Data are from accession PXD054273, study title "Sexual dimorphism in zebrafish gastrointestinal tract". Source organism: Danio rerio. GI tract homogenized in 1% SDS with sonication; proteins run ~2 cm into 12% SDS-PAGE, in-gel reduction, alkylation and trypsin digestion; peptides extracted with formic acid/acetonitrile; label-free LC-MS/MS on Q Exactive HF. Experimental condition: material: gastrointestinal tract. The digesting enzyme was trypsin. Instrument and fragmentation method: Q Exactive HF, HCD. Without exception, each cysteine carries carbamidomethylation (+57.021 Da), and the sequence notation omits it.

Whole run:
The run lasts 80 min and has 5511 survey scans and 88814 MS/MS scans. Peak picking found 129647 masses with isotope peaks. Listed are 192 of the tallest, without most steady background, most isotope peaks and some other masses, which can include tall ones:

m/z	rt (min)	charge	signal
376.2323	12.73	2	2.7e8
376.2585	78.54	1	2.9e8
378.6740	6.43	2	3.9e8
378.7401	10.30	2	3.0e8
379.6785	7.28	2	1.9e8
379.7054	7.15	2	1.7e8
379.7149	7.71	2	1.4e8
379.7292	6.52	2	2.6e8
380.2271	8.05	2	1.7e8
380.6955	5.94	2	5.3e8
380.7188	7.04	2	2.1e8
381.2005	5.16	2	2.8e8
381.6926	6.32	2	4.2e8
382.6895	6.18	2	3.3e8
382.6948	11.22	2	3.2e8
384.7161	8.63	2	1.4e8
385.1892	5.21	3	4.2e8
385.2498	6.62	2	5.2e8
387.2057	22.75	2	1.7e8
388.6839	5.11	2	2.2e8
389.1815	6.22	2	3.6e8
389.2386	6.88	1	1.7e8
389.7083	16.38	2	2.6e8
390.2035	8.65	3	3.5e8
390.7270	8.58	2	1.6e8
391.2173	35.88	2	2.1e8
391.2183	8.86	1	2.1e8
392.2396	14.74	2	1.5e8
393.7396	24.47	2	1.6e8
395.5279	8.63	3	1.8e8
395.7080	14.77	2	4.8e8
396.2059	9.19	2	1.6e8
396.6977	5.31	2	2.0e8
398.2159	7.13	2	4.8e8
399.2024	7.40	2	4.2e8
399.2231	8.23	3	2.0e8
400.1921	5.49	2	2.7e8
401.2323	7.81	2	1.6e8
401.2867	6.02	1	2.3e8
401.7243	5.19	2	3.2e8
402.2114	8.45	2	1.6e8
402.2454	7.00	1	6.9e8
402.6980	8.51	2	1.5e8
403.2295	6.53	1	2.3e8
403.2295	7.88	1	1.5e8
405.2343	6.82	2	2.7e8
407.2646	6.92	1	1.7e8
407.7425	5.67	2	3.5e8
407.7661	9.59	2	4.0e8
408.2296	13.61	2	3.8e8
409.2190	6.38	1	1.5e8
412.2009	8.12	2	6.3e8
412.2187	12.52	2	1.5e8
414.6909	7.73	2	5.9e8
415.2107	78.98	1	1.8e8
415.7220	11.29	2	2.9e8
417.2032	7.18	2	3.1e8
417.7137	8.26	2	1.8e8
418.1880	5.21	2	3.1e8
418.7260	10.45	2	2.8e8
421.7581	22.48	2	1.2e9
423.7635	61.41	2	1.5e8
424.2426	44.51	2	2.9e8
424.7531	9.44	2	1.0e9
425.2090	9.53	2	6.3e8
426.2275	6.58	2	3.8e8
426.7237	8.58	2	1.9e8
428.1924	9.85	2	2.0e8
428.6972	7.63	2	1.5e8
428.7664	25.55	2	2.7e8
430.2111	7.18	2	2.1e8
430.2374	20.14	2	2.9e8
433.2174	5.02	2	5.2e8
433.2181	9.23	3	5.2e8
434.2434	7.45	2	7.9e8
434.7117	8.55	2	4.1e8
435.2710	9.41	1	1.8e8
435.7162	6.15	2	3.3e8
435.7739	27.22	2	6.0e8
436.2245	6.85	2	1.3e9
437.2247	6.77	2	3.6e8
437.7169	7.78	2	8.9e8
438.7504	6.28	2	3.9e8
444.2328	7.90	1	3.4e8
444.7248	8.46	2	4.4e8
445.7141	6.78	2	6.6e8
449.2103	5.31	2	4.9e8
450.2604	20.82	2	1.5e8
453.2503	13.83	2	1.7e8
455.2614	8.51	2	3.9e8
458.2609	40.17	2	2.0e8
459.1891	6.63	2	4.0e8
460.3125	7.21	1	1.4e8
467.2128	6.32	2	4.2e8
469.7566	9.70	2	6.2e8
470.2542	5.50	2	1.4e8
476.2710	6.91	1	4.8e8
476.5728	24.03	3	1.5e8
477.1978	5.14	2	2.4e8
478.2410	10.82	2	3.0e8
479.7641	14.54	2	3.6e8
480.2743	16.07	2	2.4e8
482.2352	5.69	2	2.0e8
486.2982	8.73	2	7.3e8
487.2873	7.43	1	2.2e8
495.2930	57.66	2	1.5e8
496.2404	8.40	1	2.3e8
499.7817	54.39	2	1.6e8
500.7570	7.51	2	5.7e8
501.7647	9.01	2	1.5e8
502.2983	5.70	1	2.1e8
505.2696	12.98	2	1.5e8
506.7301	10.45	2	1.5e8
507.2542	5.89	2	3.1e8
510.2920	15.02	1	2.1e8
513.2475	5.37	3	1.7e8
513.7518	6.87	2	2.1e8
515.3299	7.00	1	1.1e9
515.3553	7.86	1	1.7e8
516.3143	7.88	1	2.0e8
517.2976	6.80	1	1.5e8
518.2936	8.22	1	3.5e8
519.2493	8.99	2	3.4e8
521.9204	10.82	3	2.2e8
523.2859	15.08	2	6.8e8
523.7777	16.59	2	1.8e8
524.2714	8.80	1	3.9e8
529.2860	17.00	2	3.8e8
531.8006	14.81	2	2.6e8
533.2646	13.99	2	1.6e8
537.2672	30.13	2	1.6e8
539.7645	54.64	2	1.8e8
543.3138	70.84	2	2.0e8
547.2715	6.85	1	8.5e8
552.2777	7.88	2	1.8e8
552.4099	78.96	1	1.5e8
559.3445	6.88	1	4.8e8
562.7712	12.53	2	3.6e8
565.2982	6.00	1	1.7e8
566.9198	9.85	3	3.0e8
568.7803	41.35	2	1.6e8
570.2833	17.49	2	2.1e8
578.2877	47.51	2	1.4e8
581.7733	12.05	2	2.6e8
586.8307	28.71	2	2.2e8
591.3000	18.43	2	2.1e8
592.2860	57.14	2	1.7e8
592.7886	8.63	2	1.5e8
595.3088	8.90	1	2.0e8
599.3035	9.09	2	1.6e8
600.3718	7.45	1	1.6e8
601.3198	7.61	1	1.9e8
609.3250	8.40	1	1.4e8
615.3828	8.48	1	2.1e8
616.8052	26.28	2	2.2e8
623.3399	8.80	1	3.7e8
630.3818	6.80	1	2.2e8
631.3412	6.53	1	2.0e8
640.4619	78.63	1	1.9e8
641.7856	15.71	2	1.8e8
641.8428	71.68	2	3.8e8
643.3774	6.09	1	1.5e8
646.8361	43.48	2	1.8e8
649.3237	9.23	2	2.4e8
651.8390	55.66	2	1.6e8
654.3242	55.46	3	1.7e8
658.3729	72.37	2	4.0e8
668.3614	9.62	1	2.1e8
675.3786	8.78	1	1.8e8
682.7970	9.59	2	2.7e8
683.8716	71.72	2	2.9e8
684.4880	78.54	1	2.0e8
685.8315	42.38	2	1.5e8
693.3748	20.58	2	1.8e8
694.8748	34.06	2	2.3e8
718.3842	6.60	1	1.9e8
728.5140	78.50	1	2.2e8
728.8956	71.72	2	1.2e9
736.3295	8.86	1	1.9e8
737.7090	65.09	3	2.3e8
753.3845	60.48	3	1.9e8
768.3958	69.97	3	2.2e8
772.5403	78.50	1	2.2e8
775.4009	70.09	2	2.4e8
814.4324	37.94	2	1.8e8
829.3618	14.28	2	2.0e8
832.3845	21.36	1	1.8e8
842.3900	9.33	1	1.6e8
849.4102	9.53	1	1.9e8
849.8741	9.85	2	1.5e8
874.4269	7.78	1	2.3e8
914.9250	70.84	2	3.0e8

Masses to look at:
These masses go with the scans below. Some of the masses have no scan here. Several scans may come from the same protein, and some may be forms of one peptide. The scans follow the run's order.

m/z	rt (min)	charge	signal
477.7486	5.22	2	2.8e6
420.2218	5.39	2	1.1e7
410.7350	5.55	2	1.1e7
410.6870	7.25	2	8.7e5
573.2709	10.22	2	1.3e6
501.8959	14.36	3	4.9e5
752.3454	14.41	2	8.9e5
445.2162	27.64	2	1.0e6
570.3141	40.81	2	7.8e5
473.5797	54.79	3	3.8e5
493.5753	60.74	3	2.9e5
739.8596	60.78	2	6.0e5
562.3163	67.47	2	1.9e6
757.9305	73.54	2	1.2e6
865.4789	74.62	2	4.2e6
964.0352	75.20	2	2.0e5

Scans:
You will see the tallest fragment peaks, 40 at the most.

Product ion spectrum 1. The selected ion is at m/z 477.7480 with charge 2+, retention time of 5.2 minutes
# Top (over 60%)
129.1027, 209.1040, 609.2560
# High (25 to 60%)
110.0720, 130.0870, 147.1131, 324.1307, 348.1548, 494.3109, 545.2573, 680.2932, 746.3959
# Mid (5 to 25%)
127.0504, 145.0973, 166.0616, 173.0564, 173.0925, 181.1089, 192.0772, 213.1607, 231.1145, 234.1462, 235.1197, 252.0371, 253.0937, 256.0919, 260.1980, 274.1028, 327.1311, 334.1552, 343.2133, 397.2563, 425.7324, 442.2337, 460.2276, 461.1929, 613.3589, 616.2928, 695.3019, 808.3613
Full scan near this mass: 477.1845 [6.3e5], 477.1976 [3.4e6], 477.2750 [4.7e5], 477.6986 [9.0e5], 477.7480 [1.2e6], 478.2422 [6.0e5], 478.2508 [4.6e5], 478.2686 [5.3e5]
Proposed sequence: AHDHPHIK
Confidence in the match: firm
Not ruled out: none close
Matched peaks:
129.1027 → y_1-H2O
209.1040 → b_2
147.1131 → y_1
746.3959 → y_6
494.3109 → y_4
130.0870 → y_1-NH3
348.1548 → b_6++
110.0720 → imm H
324.1307 → b_3
442.2337 → y_7++
695.3019 → b_6
260.1980 → y_2
181.1089 → a_2
461.1929 → b_4
397.2563 → y_3

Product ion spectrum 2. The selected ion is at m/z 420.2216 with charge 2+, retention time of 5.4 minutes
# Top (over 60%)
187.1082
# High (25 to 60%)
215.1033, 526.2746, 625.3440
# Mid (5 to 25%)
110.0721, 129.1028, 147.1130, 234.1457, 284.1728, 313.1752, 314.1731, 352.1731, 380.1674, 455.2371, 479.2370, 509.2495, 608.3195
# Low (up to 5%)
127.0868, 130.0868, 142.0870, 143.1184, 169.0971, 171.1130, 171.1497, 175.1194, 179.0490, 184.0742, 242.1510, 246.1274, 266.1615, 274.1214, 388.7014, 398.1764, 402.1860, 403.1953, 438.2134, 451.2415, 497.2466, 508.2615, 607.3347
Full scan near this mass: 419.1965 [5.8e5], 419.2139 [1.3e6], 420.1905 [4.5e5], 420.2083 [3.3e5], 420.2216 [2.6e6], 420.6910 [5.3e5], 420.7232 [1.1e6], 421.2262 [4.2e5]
Proposed sequence: DVVAGNHK
Confidence in the match: firm
Not ruled out: none close
Matched peaks:
187.1082 → a_2
625.3440 → y_6
526.2746 → y_5
215.1033 → b_2
455.2371 → y_4
129.1028 → y_1-H2O
110.0721 → imm H
313.1752 → y_6++
284.1728 → y_2
147.1130 → y_1
608.3195 → y_6-NH3
509.2495 → y_5-NH3
314.1731 → b_3
380.1674 → AGNH internal
143.1184 → VA-CO internal
266.1615 → y_2-H2O
171.1130 → VA internal
130.0868 → y_1-NH3
438.2134 → y_4-NH3

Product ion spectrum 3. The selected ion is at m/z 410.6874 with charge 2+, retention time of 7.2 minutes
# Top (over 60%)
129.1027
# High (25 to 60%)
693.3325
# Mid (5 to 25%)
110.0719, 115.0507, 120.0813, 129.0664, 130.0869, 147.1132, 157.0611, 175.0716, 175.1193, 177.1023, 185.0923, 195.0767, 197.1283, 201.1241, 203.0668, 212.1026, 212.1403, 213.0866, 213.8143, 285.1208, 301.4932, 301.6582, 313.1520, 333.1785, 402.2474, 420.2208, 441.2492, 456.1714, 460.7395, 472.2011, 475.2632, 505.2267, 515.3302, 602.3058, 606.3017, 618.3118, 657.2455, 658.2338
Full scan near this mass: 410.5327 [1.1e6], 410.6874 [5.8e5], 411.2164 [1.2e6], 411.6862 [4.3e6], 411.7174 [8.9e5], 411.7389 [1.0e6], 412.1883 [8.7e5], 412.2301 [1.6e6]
Proposed sequence: SDLGDGEK
Confidence in the match: firm
Not ruled out: none close
Matched peaks:
129.1027 → y_1-H2O
505.2267 → y_5
618.3118 → y_6
147.1132 → y_1
333.1785 → y_3
203.0668 → b_2
130.0869 → y_1-NH3
175.0716 → a_2

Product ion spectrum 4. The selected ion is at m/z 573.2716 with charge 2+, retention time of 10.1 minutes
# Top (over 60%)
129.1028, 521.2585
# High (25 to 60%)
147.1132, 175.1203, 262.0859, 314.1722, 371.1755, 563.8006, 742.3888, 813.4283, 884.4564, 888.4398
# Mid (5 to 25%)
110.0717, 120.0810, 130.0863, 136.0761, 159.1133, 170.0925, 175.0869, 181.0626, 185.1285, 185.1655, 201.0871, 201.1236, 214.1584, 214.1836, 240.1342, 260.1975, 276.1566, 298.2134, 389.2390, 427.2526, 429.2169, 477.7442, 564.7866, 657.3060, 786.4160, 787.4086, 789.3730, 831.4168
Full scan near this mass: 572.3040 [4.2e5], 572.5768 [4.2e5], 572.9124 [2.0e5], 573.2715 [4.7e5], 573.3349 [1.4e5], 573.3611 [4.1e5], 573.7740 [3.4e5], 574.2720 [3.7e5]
Proposed sequence: NM[Oxidation]AANNERPI
Confidence in the match: tentative
Not ruled out: none close
Matched peaks:
884.4564 → y_8
813.4283 → y_7
742.3888 → y_6
262.0859 → b_2

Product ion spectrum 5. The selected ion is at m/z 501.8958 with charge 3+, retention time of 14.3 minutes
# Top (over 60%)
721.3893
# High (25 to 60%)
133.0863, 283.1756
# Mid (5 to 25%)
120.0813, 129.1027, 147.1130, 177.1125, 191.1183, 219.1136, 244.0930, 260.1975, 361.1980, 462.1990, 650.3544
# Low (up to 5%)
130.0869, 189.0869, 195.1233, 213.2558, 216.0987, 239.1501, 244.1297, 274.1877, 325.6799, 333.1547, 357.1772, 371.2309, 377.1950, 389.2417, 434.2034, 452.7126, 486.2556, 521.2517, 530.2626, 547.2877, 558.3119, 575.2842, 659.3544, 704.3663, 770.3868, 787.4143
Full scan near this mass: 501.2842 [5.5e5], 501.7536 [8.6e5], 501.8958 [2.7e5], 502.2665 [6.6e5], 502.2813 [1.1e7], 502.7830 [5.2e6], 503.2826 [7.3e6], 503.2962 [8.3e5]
Proposed sequence: SEM[Oxidation]VTEEHLAEGR
Confidence in the match: tentative
Not ruled out: none close
Matched peaks:
189.0869 → a_2
521.2517 → y_9++

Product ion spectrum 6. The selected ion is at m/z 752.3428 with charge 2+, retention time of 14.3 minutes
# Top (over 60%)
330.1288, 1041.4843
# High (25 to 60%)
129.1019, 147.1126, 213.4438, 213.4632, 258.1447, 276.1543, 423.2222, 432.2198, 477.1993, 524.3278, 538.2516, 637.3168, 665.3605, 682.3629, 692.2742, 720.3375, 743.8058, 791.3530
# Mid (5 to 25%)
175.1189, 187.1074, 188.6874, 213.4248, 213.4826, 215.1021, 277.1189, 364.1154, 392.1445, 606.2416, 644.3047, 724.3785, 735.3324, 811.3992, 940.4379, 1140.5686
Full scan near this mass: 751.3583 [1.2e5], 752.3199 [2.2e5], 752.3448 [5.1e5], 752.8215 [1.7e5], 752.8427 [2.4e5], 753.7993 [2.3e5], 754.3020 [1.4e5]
Proposed sequence: SEM[Oxidation]VTEEHLAEGR
Confidence in the match: firm
Not ruled out: none close
Matched peaks:
1041.4843 → y_9
720.3375 → prec-CH4SO++
477.1993 → EM[Oxidation]VT internal
682.3629 → y_6
432.2198 → y_4
175.1189 → y_1
644.3047 → y_11++
1140.5686 → y_10
364.1154 → b_3
940.4379 → y_8
811.3992 → y_7

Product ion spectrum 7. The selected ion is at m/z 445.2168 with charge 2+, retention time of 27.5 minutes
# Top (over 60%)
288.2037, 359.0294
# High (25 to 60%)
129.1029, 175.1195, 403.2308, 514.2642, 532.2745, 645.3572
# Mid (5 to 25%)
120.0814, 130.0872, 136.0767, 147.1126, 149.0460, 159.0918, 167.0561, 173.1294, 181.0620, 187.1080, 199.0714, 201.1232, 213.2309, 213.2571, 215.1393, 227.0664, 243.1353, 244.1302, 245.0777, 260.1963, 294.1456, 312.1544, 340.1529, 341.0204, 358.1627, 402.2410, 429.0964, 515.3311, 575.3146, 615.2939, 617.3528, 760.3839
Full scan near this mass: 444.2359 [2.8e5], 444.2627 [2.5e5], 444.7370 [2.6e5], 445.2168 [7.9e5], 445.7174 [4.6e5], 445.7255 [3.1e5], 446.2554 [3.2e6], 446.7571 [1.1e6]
Proposed sequence: EDLEDLR
Confidence in the match: good
Not ruled out: none close
Matched peaks:
288.2037 → y_2
532.2745 → y_4
403.2308 → y_3
645.3572 → y_5
514.2642 → y_4-H2O
175.1195 → y_1
227.0664 → b_2-H2O
245.0777 → b_2
760.3839 → y_6
243.1353 → LE internal
340.1529 → b_3-H2O
358.1627 → b_3
215.1393 → LE-CO internal

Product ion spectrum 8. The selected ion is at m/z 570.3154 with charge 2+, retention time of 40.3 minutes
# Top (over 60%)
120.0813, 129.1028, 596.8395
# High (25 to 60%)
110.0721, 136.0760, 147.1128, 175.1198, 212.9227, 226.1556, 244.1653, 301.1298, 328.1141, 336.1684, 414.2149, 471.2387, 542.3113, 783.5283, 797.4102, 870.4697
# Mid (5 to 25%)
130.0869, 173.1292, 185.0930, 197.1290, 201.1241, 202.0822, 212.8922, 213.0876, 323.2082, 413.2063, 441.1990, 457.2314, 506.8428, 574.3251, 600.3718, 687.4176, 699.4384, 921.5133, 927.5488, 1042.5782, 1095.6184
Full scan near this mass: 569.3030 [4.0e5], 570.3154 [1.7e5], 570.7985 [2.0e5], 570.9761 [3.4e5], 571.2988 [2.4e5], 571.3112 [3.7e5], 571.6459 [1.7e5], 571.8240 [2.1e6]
Proposed sequence: PDDLVEVKPK
Confidence in the match: good
Not ruled out: none close
Matched peaks:
129.1028 → y_1-H2O
328.1141 → b_3
147.1128 → y_1
244.1653 → y_2
226.1556 → y_2-H2O
699.4384 → y_6
130.0869 → y_1-NH3
441.1990 → b_4
927.5488 → y_8
600.3718 → y_5
457.2314 → DLVE internal
1042.5782 → y_9
213.0876 → b_2
185.0930 → a_2
413.2063 → a_4

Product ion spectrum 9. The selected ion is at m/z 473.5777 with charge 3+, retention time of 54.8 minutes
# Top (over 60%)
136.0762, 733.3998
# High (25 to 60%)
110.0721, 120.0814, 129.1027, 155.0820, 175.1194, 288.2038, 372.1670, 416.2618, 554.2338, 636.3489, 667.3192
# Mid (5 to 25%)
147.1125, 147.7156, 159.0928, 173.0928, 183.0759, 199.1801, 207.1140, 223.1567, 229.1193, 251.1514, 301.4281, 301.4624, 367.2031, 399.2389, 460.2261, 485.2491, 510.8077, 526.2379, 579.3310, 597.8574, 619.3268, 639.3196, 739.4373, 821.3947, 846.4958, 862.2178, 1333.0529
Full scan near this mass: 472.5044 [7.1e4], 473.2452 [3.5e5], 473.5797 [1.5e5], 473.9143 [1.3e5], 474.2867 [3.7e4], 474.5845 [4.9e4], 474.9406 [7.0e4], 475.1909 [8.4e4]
Proposed sequence: EASFHLPGYQIR at M+1
Confidence in the match: good
Not ruled out: none close
Matched peaks:
733.3998 → y_6
136.0762 → imm Y
416.2618 → y_3
554.2338 → b_5-H2O
636.3489 → y_5
110.0721 → imm H
120.0814 → imm F
667.3192 → b_6-H2O
372.1670 → SFH internal
155.0820 → PG internal
175.1194 → y_1
288.2038 → y_2
579.3310 → y_4
367.2031 → y_6++
821.3947 → b_8-H2O
846.4958 → y_7
251.1514 → HL internal
183.0759 → b_2-H2O
223.1567 → HL-CO internal
173.0928 → a_2
485.2491 → SFHL internal
399.2389 → y_3-NH3
619.3268 → y_5-NH3

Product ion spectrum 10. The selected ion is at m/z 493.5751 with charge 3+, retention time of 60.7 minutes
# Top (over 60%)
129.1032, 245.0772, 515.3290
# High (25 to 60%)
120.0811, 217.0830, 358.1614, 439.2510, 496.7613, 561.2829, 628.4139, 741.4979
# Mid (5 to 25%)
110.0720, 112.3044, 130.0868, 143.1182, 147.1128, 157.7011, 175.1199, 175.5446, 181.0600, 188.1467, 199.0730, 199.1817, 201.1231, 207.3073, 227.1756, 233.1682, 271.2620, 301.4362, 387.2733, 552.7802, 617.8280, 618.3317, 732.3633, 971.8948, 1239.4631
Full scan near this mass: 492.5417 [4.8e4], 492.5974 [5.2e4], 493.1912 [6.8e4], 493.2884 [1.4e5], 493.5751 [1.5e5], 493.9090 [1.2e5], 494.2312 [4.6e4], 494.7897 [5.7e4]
Proposed sequence: EDLEDLREAFNK
Confidence in the match: good
Not ruled out: none close
Matched peaks:
245.0772 → b_2
129.1032 → y_1-H2O
120.0811 → imm F
217.0830 → a_2
561.2829 → y_9++
496.7613 → y_8++
439.2510 → y_7++
358.1614 → b_3
147.1128 → y_1
618.3317 → y_10++ isotope
617.8280 → y_10++
130.0868 → y_1-NH3

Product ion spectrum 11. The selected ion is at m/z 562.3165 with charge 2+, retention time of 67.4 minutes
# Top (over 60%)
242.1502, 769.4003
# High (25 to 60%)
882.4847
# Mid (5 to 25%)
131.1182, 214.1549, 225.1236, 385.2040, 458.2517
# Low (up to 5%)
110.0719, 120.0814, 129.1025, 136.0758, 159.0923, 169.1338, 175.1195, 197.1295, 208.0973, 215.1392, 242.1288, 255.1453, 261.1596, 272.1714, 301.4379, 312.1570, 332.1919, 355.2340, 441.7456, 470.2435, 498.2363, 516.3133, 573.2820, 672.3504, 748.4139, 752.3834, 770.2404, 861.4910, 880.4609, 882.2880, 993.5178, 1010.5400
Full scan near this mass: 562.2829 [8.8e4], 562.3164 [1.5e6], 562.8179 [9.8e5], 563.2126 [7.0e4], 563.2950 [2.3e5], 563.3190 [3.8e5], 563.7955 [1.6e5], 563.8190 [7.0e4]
Proposed sequence: IQIPVDWPR
Confidence in the match: firm
Not ruled out: none close
Matched peaks:
769.4003 → y_6
242.1502 → b_2
882.4847 → y_7
458.2517 → y_3
225.1236 → b_2-NH3
385.2040 → y_6++
214.1549 → a_2
355.2340 → b_3
573.2820 → y_4
272.1714 → y_2
175.1195 → y_1
197.1295 → PV internal
672.3504 → y_5
993.5178 → y_8-NH3
159.0923 → imm W
312.1570 → PVD internal
169.1338 → PV-CO internal
255.1453 → y_2-NH3
441.7456 → y_7++
1010.5400 → y_8
498.2363 → PVDW internal

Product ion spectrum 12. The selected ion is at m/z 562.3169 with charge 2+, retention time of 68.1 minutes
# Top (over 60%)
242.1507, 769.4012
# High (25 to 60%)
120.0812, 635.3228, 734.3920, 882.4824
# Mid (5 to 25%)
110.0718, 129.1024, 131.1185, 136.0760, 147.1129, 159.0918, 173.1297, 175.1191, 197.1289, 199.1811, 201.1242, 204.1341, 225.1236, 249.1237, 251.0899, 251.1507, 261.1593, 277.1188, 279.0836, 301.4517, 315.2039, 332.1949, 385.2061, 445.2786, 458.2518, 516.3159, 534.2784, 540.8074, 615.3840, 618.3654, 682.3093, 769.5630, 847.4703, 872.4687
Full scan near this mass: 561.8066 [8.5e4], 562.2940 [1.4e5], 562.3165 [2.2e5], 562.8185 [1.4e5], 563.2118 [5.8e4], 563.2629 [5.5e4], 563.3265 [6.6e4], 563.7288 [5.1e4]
The same precursor as scan 11. Shared peaks include scan 11's b_2, y_1, y_3, y_6, y_6++ and y_7.
Proposed sequence: IQIPVDWPR
Confidence in the match: firm
Not ruled out: none close
Matched peaks:
769.4012 → y_6
242.1507 → b_2
882.4824 → y_7
175.1191 → y_1
458.2518 → y_3
225.1236 → b_2-NH3
159.0918 → imm W
197.1289 → PV internal
385.2061 → y_6++
Another precursor seems to contribute: HSLSQEENGSVAIGAGK [z=3] - y_1 147.1129, y_2 204.1341, y_4 332.1949, y_5 445.2786, y_6 516.3159, y_7 615.3840

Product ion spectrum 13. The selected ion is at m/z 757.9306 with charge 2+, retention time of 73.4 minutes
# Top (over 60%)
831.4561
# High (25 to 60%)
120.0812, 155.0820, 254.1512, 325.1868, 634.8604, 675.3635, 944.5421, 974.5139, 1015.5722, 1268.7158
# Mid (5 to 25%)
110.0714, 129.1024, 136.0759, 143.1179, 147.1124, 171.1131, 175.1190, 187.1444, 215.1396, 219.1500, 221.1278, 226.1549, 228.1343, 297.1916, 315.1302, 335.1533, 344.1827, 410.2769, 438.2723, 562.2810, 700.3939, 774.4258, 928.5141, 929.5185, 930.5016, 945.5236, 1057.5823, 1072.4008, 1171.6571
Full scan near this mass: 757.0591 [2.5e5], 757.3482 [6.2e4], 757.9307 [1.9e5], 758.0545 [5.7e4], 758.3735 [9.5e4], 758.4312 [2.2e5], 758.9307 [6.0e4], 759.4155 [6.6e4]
Proposed sequence: VFPGVALGVIACGVR
Confidence in the match: firm
Not ruled out: none close
Matched peaks:
831.4561 → y_8
1015.5722 → y_10
944.5421 → y_9
325.1868 → PGVA internal
634.8604 → y_13++
120.0812 → imm F
1268.7158 → y_13
675.3635 → y_6
155.0820 → PG internal
254.1512 → PGV internal
143.1179 → VA-CO internal
171.1131 → VA internal
1171.6571 → y_12
175.1190 → y_1
219.1500 → a_2
774.4258 → y_7
228.1343 → GVA internal
438.2723 → PGVAL internal
562.2810 → y_5

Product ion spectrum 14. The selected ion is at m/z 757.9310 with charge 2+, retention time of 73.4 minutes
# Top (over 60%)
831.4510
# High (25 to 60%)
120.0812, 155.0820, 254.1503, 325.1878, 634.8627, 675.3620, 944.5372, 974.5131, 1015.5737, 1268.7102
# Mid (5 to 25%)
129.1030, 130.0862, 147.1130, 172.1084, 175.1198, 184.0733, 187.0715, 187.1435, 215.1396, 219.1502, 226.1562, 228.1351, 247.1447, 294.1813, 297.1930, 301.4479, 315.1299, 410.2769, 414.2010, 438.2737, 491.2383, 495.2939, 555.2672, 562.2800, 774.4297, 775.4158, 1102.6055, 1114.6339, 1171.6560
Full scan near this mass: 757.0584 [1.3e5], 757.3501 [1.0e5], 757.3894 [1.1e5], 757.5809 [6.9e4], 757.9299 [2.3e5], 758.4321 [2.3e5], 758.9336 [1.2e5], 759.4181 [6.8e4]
Same precursor as scan 13 and at about the same time. Recurring here: that scan's y_6, y_7, y_8, y_9, y_10, y_12, y_13 and y_13++.
Proposed sequence: VFPGVALGVIACGVR
Confidence in the match: firm
Not ruled out: none close
Matched peaks:
831.4510 → y_8
1015.5737 → y_10
944.5372 → y_9
254.1503 → PGV internal
325.1878 → PGVA internal
1268.7102 → y_13
120.0812 → imm F
634.8627 → y_13++
155.0820 → PG internal
675.3620 → y_6
219.1502 → a_2
175.1198 → y_1
438.2737 → PGVAL internal
562.2800 → y_5
774.4297 → y_7
1171.6560 → y_12
491.2383 → y_4
247.1447 → b_2
1114.6339 → y_11
495.2939 → PGVALG internal
228.1351 → GVA internal

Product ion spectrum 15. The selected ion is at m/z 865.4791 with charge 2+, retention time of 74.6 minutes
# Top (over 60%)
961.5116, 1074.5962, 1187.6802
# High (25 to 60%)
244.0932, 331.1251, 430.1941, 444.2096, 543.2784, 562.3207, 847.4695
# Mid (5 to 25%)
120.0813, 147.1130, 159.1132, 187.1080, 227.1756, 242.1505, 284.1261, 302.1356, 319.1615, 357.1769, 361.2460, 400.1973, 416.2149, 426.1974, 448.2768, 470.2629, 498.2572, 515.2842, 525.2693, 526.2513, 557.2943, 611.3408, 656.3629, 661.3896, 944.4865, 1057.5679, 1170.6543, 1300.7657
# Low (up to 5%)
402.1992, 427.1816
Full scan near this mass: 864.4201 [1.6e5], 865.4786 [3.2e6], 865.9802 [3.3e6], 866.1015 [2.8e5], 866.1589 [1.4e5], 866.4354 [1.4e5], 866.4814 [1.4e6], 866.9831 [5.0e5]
Proposed sequence: VSDQIIINWVNSTLK
Confidence in the match: firm
Not ruled out: none close
Matched peaks:
1187.6802 → y_10
1074.5962 → y_9
961.5116 → y_8
430.1941 → b_4
543.2784 → b_5
331.1251 → SDQ internal
562.3207 → y_5
444.2096 → SDQI internal
244.0932 → DQ internal
847.4695 → y_7
1300.7657 → y_11
661.3896 → y_6
515.2842 → a_5
656.3629 → b_6
187.1080 → b_2
357.1769 → DQI internal
448.2768 → y_4
302.1356 → b_3
944.4865 → y_8-NH3
1170.6543 → y_10-NH3
526.2513 → b_5-NH3
284.1261 → b_3-H2O
416.2149 → NSTL internal
147.1130 → y_1
525.2693 → b_5-H2O
1057.5679 → y_9-NH3
242.1505 → QI internal
159.1132 → a_2
470.2629 → DQII internal
227.1756 → II internal
361.2460 → y_3
400.1973 → NWV internal
402.1992 → a_4

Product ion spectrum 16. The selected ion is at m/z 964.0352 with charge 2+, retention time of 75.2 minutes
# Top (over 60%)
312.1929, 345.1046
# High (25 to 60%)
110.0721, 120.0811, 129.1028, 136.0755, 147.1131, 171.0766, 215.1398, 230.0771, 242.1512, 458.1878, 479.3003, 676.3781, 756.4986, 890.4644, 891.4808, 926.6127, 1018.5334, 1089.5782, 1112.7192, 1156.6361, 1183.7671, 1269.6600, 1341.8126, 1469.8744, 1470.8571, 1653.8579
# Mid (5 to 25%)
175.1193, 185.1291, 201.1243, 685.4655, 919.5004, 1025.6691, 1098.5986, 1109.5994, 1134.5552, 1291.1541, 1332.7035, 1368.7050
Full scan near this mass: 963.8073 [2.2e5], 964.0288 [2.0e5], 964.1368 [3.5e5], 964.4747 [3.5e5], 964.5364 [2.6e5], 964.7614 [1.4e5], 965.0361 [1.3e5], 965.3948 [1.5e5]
Proposed sequence: NDDIQGTASVAVAGILAALK
Confidence in the match: good
Not ruled out: none close
Matched peaks:
345.1046 → b_3
230.0771 → b_2
129.1028 → y_1-H2O
1341.8126 → y_15
926.6127 → y_10
1112.7192 → y_12
147.1131 → y_1
458.1878 → b_4
242.1512 → AVA internal
756.4986 → y_8
1469.8744 → y_16
1025.6691 → y_11
685.4655 → y_7

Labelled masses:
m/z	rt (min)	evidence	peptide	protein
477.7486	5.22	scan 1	AHDHPHIK	me3
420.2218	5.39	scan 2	DVVAGNHK	pls1
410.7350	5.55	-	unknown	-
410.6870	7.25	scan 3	SDLGDGEK	pls1
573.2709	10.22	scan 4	NM[Oxidation]AANNERPI (uncertain)	me3, if the peptide is right
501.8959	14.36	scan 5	SEM[Oxidation]VTEEHLAEGR (only a guess)	me3, if the peptide is right
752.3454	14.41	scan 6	SEM[Oxidation]VTEEHLAEGR	me3
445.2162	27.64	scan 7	EDLEDLR	pls1
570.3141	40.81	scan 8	PDDLVEVKPK	pls1
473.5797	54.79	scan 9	EASFHLPGYQIR at M+1	pls1
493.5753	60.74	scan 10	EDLEDLREAFNK	pls1
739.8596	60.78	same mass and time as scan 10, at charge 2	EDLEDLREAFNK	pls1
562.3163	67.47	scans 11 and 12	IQIPVDWPR	pls1
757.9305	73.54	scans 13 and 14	VFPGVALGVIACGVR	me3
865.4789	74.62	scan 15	VSDQIIINWVNSTLK	pls1
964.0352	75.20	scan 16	NDDIQGTASVAVAGILAALK	me3

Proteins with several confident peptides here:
- Scans 1, 6, 13, 14 and 16: 4 peptides of Malic enzyme (me3, A4QPA0). These scans cover residues 301-320, 389-396, 491-505 and 520-532 of its 603 residues. Scans 4 and 5 may belong here too.
- Scans 2, 3, 7, 8, 9, 10, 11, 12 and 15: 8 peptides of Plastin-1 isoform X1 (pls1, A0AC58GG63). These scans cover residues 48-59, 79-90, 391-398, 469-477, 544-566 and 637-646 of its 665 residues.